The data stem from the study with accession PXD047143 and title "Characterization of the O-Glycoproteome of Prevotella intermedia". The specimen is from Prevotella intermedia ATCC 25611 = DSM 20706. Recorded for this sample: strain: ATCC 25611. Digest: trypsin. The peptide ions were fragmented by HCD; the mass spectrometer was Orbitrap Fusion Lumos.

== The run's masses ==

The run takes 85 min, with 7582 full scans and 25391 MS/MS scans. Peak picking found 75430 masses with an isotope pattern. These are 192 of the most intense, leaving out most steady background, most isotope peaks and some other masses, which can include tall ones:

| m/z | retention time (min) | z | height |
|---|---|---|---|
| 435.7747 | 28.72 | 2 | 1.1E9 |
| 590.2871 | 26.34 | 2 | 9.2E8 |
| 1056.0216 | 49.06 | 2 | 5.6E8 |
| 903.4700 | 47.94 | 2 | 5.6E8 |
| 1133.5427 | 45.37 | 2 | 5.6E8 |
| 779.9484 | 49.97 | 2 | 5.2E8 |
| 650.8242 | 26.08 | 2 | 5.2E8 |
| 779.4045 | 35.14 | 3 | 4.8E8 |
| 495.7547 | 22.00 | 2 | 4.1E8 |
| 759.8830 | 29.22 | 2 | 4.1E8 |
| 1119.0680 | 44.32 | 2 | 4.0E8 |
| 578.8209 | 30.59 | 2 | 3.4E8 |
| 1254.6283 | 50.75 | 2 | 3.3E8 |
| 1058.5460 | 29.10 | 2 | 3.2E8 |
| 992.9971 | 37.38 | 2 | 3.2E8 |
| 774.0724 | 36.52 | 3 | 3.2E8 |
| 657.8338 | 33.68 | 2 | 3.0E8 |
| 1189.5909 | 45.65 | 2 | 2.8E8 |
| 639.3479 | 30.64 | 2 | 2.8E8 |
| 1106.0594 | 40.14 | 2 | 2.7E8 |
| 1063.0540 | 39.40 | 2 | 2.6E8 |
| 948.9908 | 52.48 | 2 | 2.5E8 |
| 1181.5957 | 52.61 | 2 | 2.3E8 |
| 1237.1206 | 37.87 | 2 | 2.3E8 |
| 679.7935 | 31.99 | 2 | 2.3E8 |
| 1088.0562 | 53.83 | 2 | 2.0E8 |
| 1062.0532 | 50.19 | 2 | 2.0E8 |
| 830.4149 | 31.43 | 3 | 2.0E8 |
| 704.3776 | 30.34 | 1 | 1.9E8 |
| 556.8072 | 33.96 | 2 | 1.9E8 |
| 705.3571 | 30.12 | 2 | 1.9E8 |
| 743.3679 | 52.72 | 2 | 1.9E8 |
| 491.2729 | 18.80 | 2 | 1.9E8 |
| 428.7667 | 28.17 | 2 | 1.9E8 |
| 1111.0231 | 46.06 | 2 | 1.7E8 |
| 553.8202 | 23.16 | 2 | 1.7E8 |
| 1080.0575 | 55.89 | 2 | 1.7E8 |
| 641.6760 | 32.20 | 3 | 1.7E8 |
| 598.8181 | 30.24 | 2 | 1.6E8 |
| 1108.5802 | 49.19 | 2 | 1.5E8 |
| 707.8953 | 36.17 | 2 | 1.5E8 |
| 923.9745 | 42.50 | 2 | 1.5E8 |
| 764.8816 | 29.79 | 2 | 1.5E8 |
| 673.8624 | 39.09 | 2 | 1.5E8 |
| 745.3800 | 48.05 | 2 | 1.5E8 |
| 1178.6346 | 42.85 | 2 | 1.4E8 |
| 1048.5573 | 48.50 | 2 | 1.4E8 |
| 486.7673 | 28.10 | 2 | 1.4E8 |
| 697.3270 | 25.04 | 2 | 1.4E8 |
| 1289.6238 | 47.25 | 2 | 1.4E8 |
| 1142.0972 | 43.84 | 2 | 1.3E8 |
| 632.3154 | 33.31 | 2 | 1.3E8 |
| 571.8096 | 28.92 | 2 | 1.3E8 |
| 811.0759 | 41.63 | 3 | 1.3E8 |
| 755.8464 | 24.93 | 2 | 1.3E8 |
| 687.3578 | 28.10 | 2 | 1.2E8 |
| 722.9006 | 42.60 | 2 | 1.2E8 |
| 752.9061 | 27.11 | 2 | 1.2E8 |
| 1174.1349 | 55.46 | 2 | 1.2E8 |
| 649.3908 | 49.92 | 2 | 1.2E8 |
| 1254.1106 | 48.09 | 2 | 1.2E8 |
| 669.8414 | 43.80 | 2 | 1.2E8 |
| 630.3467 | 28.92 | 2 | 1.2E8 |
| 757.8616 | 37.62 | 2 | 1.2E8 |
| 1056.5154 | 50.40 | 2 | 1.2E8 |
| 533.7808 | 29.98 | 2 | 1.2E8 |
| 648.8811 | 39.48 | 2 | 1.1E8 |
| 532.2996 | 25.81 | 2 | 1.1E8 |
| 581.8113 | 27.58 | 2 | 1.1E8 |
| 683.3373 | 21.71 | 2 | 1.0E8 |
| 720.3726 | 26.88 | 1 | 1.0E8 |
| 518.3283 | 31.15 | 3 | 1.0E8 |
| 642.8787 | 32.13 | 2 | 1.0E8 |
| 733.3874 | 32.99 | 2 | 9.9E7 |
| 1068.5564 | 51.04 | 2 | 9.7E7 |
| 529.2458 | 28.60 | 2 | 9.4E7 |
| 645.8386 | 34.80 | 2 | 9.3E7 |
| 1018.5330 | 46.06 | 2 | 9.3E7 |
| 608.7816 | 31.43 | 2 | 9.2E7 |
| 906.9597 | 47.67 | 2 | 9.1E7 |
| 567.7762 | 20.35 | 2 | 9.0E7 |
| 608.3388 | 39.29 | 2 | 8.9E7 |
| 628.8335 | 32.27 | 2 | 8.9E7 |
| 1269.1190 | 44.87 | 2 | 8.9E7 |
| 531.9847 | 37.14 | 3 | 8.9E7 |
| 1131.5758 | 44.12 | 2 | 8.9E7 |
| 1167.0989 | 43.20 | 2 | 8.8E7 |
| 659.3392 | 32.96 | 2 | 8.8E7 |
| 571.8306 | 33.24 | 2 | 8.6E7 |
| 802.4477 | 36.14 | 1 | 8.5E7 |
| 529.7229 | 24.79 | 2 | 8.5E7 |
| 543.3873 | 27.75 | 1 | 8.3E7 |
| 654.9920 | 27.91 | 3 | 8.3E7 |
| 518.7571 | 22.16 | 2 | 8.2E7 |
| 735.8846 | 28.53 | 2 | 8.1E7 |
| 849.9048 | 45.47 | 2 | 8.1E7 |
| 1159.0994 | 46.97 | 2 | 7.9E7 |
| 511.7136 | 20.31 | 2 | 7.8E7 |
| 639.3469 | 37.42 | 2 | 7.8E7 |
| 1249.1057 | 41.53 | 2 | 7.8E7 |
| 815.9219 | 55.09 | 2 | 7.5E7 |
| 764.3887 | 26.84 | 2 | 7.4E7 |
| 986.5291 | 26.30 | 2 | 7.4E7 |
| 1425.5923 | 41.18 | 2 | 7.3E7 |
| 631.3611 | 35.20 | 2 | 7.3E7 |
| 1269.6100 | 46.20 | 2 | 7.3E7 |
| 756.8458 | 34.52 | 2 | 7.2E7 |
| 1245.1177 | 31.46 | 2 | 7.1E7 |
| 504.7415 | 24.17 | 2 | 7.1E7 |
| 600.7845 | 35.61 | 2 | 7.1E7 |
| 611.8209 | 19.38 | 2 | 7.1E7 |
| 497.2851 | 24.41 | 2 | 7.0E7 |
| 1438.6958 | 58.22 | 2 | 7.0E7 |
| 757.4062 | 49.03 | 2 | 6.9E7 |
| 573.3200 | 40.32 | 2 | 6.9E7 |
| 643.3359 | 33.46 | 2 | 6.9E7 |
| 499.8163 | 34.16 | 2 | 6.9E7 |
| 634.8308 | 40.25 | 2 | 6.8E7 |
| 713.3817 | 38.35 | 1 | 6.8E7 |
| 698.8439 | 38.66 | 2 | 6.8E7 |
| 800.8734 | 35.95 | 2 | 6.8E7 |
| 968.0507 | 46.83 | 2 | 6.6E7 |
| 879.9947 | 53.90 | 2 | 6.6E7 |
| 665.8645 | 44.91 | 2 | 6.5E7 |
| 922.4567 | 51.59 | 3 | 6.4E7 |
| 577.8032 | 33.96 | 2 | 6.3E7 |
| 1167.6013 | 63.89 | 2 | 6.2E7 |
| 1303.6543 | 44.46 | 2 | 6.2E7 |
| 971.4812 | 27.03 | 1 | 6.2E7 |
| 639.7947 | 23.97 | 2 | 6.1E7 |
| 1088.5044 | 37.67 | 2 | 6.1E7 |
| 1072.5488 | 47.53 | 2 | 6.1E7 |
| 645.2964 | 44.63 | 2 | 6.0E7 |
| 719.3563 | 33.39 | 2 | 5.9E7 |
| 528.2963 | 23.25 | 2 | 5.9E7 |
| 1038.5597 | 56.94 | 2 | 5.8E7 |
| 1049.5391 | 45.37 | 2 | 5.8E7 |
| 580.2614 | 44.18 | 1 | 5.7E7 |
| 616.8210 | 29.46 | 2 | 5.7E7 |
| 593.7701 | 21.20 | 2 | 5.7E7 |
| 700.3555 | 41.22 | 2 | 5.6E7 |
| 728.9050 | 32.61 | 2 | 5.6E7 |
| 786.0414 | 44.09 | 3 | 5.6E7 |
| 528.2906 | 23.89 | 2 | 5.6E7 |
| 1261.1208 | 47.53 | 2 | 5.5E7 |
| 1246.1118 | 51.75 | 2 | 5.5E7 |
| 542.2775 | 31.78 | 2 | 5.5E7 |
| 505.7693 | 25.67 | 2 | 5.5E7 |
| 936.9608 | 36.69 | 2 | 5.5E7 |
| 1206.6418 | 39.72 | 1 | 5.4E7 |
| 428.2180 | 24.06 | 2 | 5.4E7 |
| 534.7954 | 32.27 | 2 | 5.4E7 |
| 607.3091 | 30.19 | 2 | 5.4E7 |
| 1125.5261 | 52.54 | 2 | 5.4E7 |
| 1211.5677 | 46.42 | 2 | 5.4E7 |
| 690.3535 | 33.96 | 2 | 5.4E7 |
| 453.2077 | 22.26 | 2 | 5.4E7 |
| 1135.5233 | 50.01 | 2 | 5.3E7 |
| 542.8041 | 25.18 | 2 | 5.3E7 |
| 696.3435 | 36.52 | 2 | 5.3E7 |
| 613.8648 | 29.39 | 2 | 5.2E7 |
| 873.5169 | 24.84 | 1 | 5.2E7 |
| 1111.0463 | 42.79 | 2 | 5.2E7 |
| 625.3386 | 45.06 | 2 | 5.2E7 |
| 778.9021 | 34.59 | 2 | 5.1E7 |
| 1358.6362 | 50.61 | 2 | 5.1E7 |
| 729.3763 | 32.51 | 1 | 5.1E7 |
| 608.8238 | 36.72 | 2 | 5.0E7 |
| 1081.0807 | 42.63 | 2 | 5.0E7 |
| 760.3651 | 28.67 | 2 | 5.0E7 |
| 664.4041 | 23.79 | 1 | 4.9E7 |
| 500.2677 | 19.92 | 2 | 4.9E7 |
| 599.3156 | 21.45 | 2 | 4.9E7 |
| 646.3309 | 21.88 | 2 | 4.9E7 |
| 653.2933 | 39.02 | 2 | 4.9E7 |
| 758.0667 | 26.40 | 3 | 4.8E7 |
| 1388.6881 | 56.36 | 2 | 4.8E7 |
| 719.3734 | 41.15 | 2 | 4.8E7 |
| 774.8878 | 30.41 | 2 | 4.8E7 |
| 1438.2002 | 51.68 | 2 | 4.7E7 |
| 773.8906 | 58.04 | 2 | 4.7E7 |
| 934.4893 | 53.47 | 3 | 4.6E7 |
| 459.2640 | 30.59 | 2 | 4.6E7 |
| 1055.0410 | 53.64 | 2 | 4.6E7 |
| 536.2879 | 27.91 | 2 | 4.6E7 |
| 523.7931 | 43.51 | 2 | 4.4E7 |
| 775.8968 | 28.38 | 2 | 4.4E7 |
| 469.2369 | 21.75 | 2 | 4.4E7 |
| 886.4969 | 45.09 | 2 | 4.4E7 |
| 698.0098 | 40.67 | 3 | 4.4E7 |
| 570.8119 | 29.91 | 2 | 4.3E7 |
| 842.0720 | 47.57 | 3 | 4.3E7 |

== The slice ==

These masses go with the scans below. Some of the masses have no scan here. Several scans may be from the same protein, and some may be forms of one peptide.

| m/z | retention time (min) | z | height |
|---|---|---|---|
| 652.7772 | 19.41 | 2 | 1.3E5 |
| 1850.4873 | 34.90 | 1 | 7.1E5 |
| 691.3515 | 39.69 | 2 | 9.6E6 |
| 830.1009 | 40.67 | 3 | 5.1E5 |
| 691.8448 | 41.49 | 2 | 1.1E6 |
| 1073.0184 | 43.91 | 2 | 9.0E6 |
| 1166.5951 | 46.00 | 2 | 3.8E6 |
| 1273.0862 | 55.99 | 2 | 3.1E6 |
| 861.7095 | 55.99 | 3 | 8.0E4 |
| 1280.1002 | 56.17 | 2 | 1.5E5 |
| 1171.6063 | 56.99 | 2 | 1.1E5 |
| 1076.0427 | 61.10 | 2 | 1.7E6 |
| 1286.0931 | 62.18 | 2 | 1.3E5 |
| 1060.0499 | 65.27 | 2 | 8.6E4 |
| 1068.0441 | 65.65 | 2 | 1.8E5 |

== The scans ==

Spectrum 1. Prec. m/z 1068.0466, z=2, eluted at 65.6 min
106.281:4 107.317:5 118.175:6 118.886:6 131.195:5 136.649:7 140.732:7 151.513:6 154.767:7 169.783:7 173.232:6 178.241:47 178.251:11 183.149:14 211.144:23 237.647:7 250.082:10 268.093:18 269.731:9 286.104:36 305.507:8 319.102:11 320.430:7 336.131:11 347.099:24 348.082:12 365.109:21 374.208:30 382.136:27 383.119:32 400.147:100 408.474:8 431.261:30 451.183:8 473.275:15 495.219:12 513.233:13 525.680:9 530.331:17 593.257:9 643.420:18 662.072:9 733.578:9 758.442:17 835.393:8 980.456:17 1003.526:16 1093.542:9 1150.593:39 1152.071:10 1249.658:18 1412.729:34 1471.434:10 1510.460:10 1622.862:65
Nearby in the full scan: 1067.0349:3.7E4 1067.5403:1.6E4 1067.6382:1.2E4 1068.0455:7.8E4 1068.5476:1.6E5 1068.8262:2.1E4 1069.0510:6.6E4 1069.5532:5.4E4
ID: (+42.01)-ENNLPIYVFNMDIVGNLK
Confidence: 0.75
Other possibilities: none found
From: Uridylate kinase (pyrH, A0A2A6EDY8), if the peptide is right
Fragment assignments: 400.15 b3, 1622.86 y14, 1150.59 y10, 286.10 b2, 1412.73 y12, 383.12 b3-NH3, 374.21 PIY internal, 431.26 y4, 382.14 b3-H2O, 211.14 LP internal, 268.09 b2-H2O, 643.42 y6, 1249.66 y11, 758.44 y7, 530.33 y5, 1003.53 y9, 473.28 PIYV internal, 183.15 LP-CO internal, 513.23 b4, 495.22 b4-H2O, 593.26 b5-NH3

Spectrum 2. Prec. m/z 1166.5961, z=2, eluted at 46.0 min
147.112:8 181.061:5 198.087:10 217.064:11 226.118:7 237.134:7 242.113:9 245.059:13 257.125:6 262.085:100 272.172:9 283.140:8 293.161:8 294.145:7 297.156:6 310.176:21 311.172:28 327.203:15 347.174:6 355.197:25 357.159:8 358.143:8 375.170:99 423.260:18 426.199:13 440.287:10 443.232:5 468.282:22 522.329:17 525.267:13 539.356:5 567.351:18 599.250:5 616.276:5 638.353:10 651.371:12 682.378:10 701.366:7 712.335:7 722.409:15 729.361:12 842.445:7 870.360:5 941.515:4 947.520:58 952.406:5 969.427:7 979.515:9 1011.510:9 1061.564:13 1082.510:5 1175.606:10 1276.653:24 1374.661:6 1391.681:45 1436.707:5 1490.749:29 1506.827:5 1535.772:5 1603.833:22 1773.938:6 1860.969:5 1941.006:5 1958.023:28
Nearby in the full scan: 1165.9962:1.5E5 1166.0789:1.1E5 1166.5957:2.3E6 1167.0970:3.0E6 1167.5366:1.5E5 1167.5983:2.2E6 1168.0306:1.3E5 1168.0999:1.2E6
ID: M(+15.99)NLPSGLLVDTNNPQAEVLYK
Confidence: 0.99
Other possibilities: none found
From: Zinc ABC transporter permease (CUB97_02365, A0A2M8M7N2)
Fragment assignments: 262.09 b2, 375.17 b3, 947.52 y8, 1391.68 y12, 1490.75 y13, 311.17 b3-CH4SO, 1958.02 y18, 355.20 LPSG internal, 1276.65 y11, 1603.83 y14, 468.28 PSGLL internal, 310.18 y2, 567.35 PSGLLV internal, 423.26 y3, 522.33 y4, 722.41 y6, 1061.56 y9, 525.27 PQAEV internal, 245.06 b2-NH3, 426.20 PQAE internal, 651.37 y5, 729.36 b7, 638.35 PQAEVL internal, 198.09 b2-CH4SO, 1175.61 y10, 242.11 PSG internal, 979.52 y18 2+, 147.11 y1, 357.16 b3-H2O, 358.14 b3-NH3, 842.45 b8, 226.12 PQ internal, 701.37 a7, 712.34 b7-NH3, 347.17 a3, 1773.94 y16, 297.16 PQA internal, 1374.66 y12-NH3, 1860.97 y17, 599.25 b6-NH3, 616.28 b6, 1941.01 y18-NH3, 941.52 b9

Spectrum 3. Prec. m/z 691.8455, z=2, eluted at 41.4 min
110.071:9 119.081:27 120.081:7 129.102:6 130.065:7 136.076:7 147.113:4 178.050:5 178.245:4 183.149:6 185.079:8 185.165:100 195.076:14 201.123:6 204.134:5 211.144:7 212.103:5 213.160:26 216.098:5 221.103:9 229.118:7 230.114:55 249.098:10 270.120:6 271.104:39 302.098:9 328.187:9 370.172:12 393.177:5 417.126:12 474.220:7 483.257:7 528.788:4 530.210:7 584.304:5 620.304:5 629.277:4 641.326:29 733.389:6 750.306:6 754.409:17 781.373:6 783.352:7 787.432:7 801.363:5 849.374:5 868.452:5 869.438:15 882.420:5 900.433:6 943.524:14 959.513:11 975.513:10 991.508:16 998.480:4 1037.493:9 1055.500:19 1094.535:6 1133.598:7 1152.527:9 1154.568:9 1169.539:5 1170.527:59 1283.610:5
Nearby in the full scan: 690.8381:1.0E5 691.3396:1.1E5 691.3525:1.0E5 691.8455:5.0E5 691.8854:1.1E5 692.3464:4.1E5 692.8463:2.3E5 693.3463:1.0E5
ID: VIDGEDIGTLVHN(+0.98)
Confidence: 0.99
Other possibilities: none found
From: Uridylate kinase (pyrH, A0A2A6EDY8)
Fragment assignments: 185.17 a2, 1170.53 y11, 271.10 y2, 641.33 y6, 213.16 b2, 1055.50 y10, 754.41 y7, 869.44 y8, 417.13 DGED internal, 370.17 y3, 302.10 DGE internal, 1037.49 y10-H2O, 1152.53 y11-H2O, 328.19 b3, 110.07 immonium H, 229.12 ID internal, 483.26 y4, 201.12 ID-CO internal, 781.37 b8-H2O, 900.43 b9, 882.42 b9-H2O, 584.30 y5, 1283.61 y12, 629.28 b6, 998.48 y9

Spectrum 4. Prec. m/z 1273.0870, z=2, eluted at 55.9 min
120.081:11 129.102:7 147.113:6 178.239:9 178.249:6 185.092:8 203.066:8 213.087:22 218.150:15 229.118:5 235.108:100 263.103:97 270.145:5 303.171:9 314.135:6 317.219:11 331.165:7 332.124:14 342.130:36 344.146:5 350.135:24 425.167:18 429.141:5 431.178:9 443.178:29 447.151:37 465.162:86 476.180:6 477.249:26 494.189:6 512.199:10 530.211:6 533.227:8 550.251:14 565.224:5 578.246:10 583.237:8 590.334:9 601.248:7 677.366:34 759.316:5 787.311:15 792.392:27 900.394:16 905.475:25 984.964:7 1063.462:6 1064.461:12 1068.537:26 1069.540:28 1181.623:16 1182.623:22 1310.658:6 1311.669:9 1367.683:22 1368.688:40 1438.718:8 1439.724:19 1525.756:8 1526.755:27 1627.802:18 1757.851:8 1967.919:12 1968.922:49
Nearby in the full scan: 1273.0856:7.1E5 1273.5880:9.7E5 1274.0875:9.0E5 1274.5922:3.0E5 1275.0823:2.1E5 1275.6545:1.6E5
ID: DFSDIPDETSAGELYIDSLC(+57.02)VAK
Confidence: 0.50
Other possibilities: DFSDIPDETSAGELYIDSIC(+57.02)VAK (confidence 0.50)
From: Zinc ABC transporter permease (CUB97_02365, A0A2M8M7N2)
Fragment assignments under the best match: 235.11 a2, 263.10 b2, 465.16 b4, 447.15 b4-H2O, 342.13 PDE internal, 677.37 y6, 443.18 PDET internal, 1069.54 y9 M+1, 792.39 y7, 1068.54 y9, 477.25 y4, 905.48 y8, 350.14 b3, 1367.68 y12, 1182.62 y10 M+1, 213.09 PD internal, 1181.62 y10, 218.15 y2, 550.25 a5, 332.12 b3-H2O, 1967.92 y18, 317.22 y3, 120.08 immonium F, 578.25 b5, 1311.67 y11 M+1, 590.33 y5, 203.07 SD internal, 185.09 PD-CO internal, 1525.76 y14, 1438.72 y13, 601.25 PDETSA internal, 129.10 y1-H2O, 1310.66 y11, 147.11 y1, 476.18 DSLC(+57.02) internal, 530.21 PDETS internal, 229.12 DI internal

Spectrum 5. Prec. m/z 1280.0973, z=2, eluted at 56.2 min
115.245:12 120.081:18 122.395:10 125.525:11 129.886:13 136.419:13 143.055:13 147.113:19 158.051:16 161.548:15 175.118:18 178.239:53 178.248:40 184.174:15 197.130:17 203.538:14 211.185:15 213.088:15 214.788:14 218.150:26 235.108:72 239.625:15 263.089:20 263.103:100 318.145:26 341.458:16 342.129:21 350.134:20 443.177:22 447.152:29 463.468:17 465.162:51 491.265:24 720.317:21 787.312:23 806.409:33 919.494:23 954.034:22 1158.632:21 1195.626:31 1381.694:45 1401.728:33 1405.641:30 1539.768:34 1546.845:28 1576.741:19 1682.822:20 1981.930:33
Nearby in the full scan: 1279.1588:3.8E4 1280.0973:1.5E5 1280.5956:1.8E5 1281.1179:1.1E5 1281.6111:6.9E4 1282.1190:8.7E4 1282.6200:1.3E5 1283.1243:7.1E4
ID: DFSDIPDETSAGELYIDSLC(+71.04)VAK
Confidence: 0.35
Other possibilities: DFSDIPDETSAGELYIDSIC(+71.04)VAK (confidence 0.35)
From: Zinc ABC transporter permease (CUB97_02365, A0A2M8M7N2), if the peptide is right
Fragment assignments under the best match: 263.10 b2, 235.11 a2, 465.16 b4, 1381.69 y12, 1539.77 y14, 806.41 y7, 1981.93 y18, 447.15 b4-H2O, 218.15 y2, 491.27 y4, 919.49 y8, 443.18 PDET internal, 342.13 PDE internal, 350.13 b3, 147.11 y1, 120.08 immonium F, 213.09 PD internal

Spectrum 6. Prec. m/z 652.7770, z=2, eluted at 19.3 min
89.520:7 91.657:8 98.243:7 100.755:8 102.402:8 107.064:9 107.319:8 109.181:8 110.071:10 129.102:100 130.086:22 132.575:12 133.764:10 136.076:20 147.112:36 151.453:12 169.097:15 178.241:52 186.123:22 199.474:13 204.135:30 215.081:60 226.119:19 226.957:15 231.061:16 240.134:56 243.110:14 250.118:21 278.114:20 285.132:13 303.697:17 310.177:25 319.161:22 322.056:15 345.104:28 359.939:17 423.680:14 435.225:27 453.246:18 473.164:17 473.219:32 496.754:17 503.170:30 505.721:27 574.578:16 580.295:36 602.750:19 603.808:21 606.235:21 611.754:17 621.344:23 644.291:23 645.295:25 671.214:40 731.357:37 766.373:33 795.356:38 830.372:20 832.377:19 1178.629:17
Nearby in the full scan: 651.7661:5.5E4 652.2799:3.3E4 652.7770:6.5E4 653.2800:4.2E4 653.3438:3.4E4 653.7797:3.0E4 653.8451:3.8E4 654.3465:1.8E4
ID: DDNQWGGHAM(+15.99)R with an M+2 precursor
Confidence: 0.30
Other possibilities: none found
From: Zinc ABC transporter permease (CUB97_02365, A0A2M8M7N2), if the peptide is right
Fragment assignments: 580.30 y6-CH4SO, 766.37 y7-CH4SO, 345.10 b3, 645.30 y6 M+1, 644.29 y6, 830.37 y7, 473.16 b4, 231.06 b2, 110.07 immonium H

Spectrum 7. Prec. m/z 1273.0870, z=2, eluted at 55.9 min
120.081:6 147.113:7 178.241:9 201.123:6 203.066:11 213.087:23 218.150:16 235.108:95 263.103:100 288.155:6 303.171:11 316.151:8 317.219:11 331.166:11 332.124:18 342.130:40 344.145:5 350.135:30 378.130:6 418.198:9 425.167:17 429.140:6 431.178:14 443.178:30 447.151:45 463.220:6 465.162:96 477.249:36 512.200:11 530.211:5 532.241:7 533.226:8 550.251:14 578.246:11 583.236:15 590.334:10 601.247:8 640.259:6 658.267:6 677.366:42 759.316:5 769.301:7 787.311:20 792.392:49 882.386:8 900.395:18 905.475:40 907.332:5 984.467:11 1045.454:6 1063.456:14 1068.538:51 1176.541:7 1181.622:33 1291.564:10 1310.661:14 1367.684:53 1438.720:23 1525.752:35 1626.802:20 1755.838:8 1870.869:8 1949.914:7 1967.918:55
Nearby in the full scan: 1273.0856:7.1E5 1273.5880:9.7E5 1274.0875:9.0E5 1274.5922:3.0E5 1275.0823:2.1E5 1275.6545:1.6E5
ID: DFSDIPDETSAGELYIDSLC(+57.02)VAK
Confidence: 0.50
Other possibilities: DFSDIPDETSAGELYIDSIC(+57.02)VAK (confidence 0.50)
From: Zinc ABC transporter permease (CUB97_02365, A0A2M8M7N2)
Fragment assignments under the best match: 263.10 b2, 465.16 b4, 235.11 a2, 1967.92 y18, 1367.68 y12, 1068.54 y9, 792.39 y7, 447.15 b4-H2O, 677.37 y6, 905.48 y8, 342.13 PDE internal, 477.25 y4, 1525.75 y14, 1181.62 y10, 350.14 b3, 443.18 PDET internal, 213.09 PD internal, 1438.72 y13, 1626.80 y15, 332.12 b3-H2O, 218.15 y2, 1310.66 y11, 550.25 a5, 317.22 y3, 578.25 b5, 984.47 y18 2+, 203.07 SD internal, 590.33 y5, 1870.87 y17, 601.25 PDETSA internal, 1755.84 y16, 316.15 SDI internal, 147.11 y1, 1949.91 y18-H2O, 120.08 immonium F, 201.12 y2-NH3, 463.22 FSDI internal, 530.21 PDETS internal

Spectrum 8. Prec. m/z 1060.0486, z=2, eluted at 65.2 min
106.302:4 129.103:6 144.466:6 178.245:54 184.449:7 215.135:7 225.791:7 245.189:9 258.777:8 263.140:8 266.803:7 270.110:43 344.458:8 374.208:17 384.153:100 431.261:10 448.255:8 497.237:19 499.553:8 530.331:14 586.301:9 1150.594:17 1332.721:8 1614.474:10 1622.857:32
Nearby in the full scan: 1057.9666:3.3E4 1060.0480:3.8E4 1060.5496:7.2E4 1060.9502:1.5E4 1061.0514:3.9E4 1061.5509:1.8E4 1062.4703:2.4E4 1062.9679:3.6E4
ID: (+26.02)-ENNLPIYVFNMDIVGNLK
Confidence: 0.40
Other possibilities: none found
From: Uridylate kinase (pyrH, A0A2A6EDY8), if the peptide is right
Fragment assignments: 384.15 b3, 270.11 b2, 1622.86 y14, 497.24 b4, 1150.59 y10, 374.21 PIY internal, 530.33 y5, 431.26 y4, 263.14 YV internal, 129.10 y1-H2O

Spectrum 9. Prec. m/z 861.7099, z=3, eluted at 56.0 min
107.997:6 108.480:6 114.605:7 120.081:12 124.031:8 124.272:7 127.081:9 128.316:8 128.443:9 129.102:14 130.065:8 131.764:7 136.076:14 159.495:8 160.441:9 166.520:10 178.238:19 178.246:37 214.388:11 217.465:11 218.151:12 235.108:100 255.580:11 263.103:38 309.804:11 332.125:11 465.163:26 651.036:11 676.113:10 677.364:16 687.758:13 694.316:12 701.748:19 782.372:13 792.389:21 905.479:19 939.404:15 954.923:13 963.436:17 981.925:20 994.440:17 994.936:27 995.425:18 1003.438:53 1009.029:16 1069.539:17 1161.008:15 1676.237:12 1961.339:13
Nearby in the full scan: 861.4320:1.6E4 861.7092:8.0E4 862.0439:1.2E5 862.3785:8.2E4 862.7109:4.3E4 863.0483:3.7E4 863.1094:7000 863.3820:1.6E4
ID: DFSDIPDETSAGELYIDSLC(+57.02)VAK, carrying a calcium ion in place of two protons (+37.947 Da) at an undetermined site
Confidence: 0.20
Other possibilities: DFSDIPDETSAGELYIDSIC(+57.02)VAK + a calcium ion in place of two protons (+37.947 Da) (site open) (confidence 0.20)
From: Zinc ABC transporter permease (CUB97_02365, A0A2M8M7N2), if the peptide is right
Fragment assignments under the best match: 235.11 a2, 1003.44 y18 2+, 263.10 b2, 994.94 y18-NH3 2+, 465.16 b4, 792.39 y7, 905.48 y8, 994.44 y18-H2O 2+, 677.36 y6, 1161.01 y21 2+, 129.10 y1-H2O, 136.08 immonium Y, 954.92 y17 2+, 218.15 y2, 120.08 immonium F, 332.13 b3-H2O

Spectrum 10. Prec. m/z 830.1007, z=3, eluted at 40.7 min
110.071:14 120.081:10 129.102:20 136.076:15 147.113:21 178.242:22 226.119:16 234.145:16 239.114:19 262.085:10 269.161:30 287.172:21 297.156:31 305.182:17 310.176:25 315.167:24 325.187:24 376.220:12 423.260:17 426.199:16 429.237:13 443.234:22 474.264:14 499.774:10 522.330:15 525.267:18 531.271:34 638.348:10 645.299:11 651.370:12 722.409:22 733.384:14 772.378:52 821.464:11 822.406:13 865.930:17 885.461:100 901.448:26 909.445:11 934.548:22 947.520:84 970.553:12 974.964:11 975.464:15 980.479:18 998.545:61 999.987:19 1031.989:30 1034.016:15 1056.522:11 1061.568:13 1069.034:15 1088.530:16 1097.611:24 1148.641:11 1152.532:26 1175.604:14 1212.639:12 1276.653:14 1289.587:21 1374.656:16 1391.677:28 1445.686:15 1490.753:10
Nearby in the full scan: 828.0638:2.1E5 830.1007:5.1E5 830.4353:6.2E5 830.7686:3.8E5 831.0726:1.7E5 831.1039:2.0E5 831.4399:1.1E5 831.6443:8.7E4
Against scan 2, the neutral mass is about 156.10 Da heavier. The peaks in common include that scan's y5, y6, y8, y9, y10, y11, y12 and y13. Shifted by that mass: that scan's b3 to 531.27 (b4 here), b6 to 772.38 (b7 here), b7 to 885.46 (b8 here), b8 to 998.55 (b9 here), b9 to 1097.61 (b10 here).
ID: RM(+15.99)NLPSGLLVDTNNPQAEVLYK
Confidence: 0.99
Other possibilities: none found
From: Zinc ABC transporter permease (CUB97_02365, A0A2M8M7N2)
Fragment assignments: 885.46 b8, 947.52 y8, 998.55 b9, 772.38 b7, 531.27 b4, 297.16 PQA internal, 1391.68 y12, 310.18 y2, 325.19 NLP internal, 1097.61 b10, 722.41 y6, 443.23 b8 2+, 934.55 b9-CH4SO, 147.11 y1, 129.10 y1-H2O, 525.27 PQAEV internal, 423.26 y3, 1374.66 y12-NH3, 226.12 PQ internal, 426.20 PQAE internal, 136.08 immonium Y, 975.46 b18-NH3 2+, 522.33 y4, 474.26 y8 2+, 1276.65 y11, 1175.60 y10, 1061.57 y9, 429.24 LVDT internal, 970.55 a9, 651.37 y5, 1212.64 b11, 376.22 VLY internal, 821.46 b8-CH4SO, 1148.64 b11-CH4SO, 1490.75 y13, 262.09 M(+15.99)N internal, 499.77 b9 2+, 638.35 PQAEVL internal

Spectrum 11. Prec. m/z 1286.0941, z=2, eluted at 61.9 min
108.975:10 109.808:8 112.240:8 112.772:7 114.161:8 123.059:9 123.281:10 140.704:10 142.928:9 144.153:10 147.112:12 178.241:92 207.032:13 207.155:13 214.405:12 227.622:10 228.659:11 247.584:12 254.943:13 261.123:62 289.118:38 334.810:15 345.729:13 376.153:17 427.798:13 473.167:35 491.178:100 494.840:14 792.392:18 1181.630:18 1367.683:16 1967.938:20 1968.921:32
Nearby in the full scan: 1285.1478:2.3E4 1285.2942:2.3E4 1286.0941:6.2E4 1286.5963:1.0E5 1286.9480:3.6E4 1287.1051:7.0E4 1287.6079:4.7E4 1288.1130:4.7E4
ID: (+26.02)-DFSDIPDETSAGELYIDSLC(+57.02)VAK
Confidence: 0.20
Other possibilities: (+26.02)-DFSDIPDETSAGELYIDSIC(+57.02)VAK (confidence 0.20)
From: Zinc ABC transporter permease (CUB97_02365, A0A2M8M7N2), if the peptide is right
Fragment assignments under the best match: 491.18 b4, 261.12 a2, 289.12 b2, 473.17 b4-H2O, 1967.94 y18, 792.39 y7, 1181.63 y10, 376.15 b3, 1367.68 y12, 147.11 y1

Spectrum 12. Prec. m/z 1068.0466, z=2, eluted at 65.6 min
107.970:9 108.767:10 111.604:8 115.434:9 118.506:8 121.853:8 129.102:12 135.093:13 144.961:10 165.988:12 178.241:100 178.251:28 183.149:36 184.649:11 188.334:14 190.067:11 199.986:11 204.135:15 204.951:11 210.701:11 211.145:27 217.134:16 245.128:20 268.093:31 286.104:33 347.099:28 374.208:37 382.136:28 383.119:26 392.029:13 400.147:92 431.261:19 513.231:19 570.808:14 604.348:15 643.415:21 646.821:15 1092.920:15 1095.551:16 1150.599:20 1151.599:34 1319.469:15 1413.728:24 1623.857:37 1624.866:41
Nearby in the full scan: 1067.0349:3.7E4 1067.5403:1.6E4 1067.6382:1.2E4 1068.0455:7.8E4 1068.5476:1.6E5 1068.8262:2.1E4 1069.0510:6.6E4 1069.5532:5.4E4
ID: (+42.01)-ENNLPIYVFNMDIVGNLK
Confidence: 0.40
Other possibilities: none found
From: Uridylate kinase (pyrH, A0A2A6EDY8), if the peptide is right
Fragment assignments: 400.15 b3, 374.21 PIY internal, 286.10 b2, 268.09 b2-H2O, 382.14 b3-H2O, 383.12 b3-NH3, 643.42 y6, 1150.60 y10, 431.26 y4, 513.23 b4, 129.10 y1-H2O

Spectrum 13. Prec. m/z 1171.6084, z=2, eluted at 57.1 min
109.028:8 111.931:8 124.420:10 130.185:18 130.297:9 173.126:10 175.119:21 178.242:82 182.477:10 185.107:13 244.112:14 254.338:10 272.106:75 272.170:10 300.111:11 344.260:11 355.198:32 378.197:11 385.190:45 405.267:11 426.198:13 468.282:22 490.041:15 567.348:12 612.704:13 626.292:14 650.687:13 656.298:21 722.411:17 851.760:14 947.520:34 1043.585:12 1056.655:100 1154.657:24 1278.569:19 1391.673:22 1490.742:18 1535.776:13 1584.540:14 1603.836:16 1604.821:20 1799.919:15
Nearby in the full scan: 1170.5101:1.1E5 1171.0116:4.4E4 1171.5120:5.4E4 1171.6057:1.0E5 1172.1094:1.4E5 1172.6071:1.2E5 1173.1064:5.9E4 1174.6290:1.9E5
ID: (+26.02)-MNLPSGLLVDTNNPQAEVLYK
Confidence: 0.40
Other possibilities: none found
From: Zinc ABC transporter permease (CUB97_02365, A0A2M8M7N2), if the peptide is right
Fragment assignments: 272.11 b2, 385.19 b3, 947.52 y8, 355.20 LPSG internal, 468.28 PSGLL internal, 1391.67 y12, 1490.74 y13, 722.41 y6, 1603.84 y14, 244.11 a2, 626.29 b6, 426.20 PQAE internal, 567.35 PSGLLV internal

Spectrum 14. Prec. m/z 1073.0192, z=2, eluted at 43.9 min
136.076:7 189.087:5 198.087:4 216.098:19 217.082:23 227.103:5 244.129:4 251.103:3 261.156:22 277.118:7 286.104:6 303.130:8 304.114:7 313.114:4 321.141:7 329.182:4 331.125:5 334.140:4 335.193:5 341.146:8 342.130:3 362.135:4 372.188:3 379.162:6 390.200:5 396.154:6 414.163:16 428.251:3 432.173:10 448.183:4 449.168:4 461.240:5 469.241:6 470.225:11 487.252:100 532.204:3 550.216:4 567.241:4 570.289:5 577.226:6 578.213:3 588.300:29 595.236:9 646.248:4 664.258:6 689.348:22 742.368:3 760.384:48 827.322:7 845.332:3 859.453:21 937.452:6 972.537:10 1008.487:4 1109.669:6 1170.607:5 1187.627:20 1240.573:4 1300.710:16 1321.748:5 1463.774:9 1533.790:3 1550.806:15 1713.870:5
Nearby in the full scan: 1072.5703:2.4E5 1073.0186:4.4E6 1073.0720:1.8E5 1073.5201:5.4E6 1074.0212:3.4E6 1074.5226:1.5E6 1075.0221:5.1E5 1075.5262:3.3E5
ID: TDSQYSYLNTLVATTPENK
Confidence: 0.99
Other possibilities: none found
From: Zinc ABC transporter permease (CUB97_02365, A0A2M8M7N2)
Fragment assignments: 487.25 y4, 760.38 y7, 588.30 y5, 217.08 b2, 261.16 y2, 689.35 y6, 859.45 y8, 1187.63 y11, 216.10 SQ internal, 414.16 b4-H2O, 1300.71 y12, 1550.81 y14, 470.23 y4-NH3, 972.54 y9, 432.17 b4, 595.24 b5, 1463.77 y13, 341.15 PEN internal, 827.32 b7-H2O, 304.11 b3, 136.08 immonium Y, 469.24 y4-H2O, 379.16 SQY internal, 664.26 b6-H2O, 577.23 b5-H2O, 286.10 b3-H2O, 570.29 y5-H2O, 189.09 a2, 227.10 PE internal, 390.20 y3, 1713.87 y15, 331.13 DSQ internal, 1170.61 y11-NH3, 329.18 LNT internal, 244.13 y2-NH3, 313.11 DSQ-H2O internal, 567.24 a5, 198.09 SQ-H2O internal, 578.21 b5-NH3, 428.25 NTLV internal, 742.37 y7-H2O, 251.10 YS internal, 845.33 b7, 1533.79 y14-NH3, 372.19 y3-H2O

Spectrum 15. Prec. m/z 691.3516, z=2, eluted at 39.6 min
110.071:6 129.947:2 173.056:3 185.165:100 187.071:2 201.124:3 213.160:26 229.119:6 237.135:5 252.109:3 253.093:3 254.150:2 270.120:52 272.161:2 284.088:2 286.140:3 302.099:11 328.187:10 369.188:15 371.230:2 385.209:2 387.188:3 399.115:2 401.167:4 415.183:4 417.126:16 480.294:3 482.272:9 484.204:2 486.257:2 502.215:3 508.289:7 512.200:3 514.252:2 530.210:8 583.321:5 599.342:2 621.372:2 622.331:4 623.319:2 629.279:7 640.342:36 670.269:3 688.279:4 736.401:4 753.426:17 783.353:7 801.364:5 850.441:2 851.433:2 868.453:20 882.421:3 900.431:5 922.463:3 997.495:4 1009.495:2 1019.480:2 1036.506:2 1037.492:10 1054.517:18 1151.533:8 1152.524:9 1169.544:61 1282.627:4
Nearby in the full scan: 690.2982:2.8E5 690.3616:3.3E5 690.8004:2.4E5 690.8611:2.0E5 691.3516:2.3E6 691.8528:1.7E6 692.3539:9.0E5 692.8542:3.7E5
Relative to scan 3, the neutral mass is about 0.99 Da lighter. Recurring here: scan 3's b2, b3, b6 and b9. Moved by the same mass: that scan's y2 to 270.12, y3 to 369.19, y4 to 482.27, y5 to 583.32, y6 to 640.34.
ID: VIDGEDIGTLVHN
Confidence: 0.99
Other possibilities: none found
From: Uridylate kinase (pyrH, A0A2A6EDY8)
Fragment assignments: 185.17 a2, 1169.54 y11, 270.12 y2, 640.34 y6, 213.16 b2, 868.45 y8, 1054.52 y10, 753.43 y7, 417.13 DGED internal, 369.19 y3, 302.10 DGE internal, 1037.49 y10-NH3, 328.19 b3, 1152.52 y11-NH3, 482.27 y4, 1151.53 y11-H2O, 629.28 b6, 110.07 immonium H, 229.12 ID internal, 583.32 y5, 237.14 VH internal, 900.43 b9, 997.50 y9, 1282.63 y12, 622.33 y6-H2O, 415.18 IDGE internal, 736.40 y7-NH3, 882.42 b9-H2O, 201.12 ID-CO internal, 286.14 IDG internal, 252.11 y2-H2O, 387.19 DIGT internal, 253.09 y2-NH3, 173.06 DG internal, 486.26 a5, 623.32 y6-NH3, 851.43 y8-NH3, 514.25 b5, 371.23 GTLV internal, 254.15 IGT-H2O internal, 850.44 y8-H2O, 1036.51 y10-H2O, 187.07 GE internal, 284.09 DGE-H2O internal, 385.21 b4, 272.16 IGT internal

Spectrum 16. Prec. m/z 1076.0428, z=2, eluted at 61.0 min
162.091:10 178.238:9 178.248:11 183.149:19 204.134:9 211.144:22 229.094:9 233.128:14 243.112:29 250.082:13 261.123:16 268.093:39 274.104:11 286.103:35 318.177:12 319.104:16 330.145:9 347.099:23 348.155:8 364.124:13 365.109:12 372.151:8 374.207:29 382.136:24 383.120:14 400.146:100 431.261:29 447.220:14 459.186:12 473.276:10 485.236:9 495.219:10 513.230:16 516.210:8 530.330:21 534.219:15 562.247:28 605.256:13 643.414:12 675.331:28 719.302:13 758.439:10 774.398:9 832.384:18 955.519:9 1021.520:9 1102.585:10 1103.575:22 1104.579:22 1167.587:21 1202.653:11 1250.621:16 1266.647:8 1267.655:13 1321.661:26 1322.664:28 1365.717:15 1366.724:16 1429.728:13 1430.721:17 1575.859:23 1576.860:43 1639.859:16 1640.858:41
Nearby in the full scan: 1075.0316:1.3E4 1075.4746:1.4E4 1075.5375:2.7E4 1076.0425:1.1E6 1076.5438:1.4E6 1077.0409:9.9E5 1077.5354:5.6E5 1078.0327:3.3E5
ID: (+42.01)-ENNLPIYVFNM(+15.99)DIVGNLK
Confidence: 0.40
Other possibilities: none found
From: Uridylate kinase (pyrH, A0A2A6EDY8), if the peptide is right
Fragment assignments: 400.15 b3, 268.09 b2-H2O, 286.10 b2, 431.26 y4, 374.21 PIY internal, 382.14 b3-H2O, 530.33 y5, 513.23 b4, 383.12 b3-NH3, 643.41 y6, 473.28 PIYV internal, 1102.59 y10-CH4SO, 495.22 b4-H2O, 758.44 y7, 485.24 a4, 955.52 y9-CH4SO, 372.15 a3

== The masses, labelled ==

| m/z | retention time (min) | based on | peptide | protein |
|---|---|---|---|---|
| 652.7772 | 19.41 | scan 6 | DDNQWGGHAM(+15.99)R with an M+2 precursor (only a guess) | Zinc ABC transporter permease (A0A2M8M7N2), if the peptide is right |
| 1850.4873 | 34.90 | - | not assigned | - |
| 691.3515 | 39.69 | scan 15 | VIDGEDIGTLVHN | pyrH |
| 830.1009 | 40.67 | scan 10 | RM(+15.99)NLPSGLLVDTNNPQAEVLYK | Zinc ABC transporter permease (A0A2M8M7N2) |
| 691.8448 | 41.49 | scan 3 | VIDGEDIGTLVHN(+0.98) | pyrH |
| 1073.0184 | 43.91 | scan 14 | TDSQYSYLNTLVATTPENK | Zinc ABC transporter permease (A0A2M8M7N2) |
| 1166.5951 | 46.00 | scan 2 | M(+15.99)NLPSGLLVDTNNPQAEVLYK | Zinc ABC transporter permease (A0A2M8M7N2) |
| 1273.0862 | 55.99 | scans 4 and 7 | DFSDIPDETSAGELYIDSLC(+57.02)VAK (I or L uncertain) | Zinc ABC transporter permease (A0A2M8M7N2) |
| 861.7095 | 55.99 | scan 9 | DFSDIPDETSAGELYIDSLC(+57.02)VAK, carrying a calcium ion in place of two protons (+37.947 Da) at an undetermined site (only a guess) | Zinc ABC transporter permease (A0A2M8M7N2), if the peptide is right |
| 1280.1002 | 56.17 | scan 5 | DFSDIPDETSAGELYIDSLC(+71.04)VAK (only a guess) | Zinc ABC transporter permease (A0A2M8M7N2), if the peptide is right |
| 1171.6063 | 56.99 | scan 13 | (+26.02)-MNLPSGLLVDTNNPQAEVLYK (only a guess) | Zinc ABC transporter permease (A0A2M8M7N2), if the peptide is right |
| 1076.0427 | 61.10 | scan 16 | (+42.01)-ENNLPIYVFNM(+15.99)DIVGNLK (only a guess) | pyrH, if the peptide is right |
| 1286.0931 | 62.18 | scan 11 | (+26.02)-DFSDIPDETSAGELYIDSLC(+57.02)VAK (only a guess) | Zinc ABC transporter permease (A0A2M8M7N2), if the peptide is right |
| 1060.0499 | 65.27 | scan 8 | (+26.02)-ENNLPIYVFNMDIVGNLK (only a guess) | pyrH, if the peptide is right |
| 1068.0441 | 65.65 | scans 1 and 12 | (+42.01)-ENNLPIYVFNMDIVGNLK (uncertain) | pyrH, if the peptide is right |

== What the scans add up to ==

- Scans 2, 4, 7, 10 and 14: 4 peptides of Zinc ABC transporter permease (CUB97_02365, A0A2M8M7N2). These scans cover residues 53-71, 102-124 and 145-166 of its 190 residues. Scans 5, 6, 9, 11 and 13 may belong here too.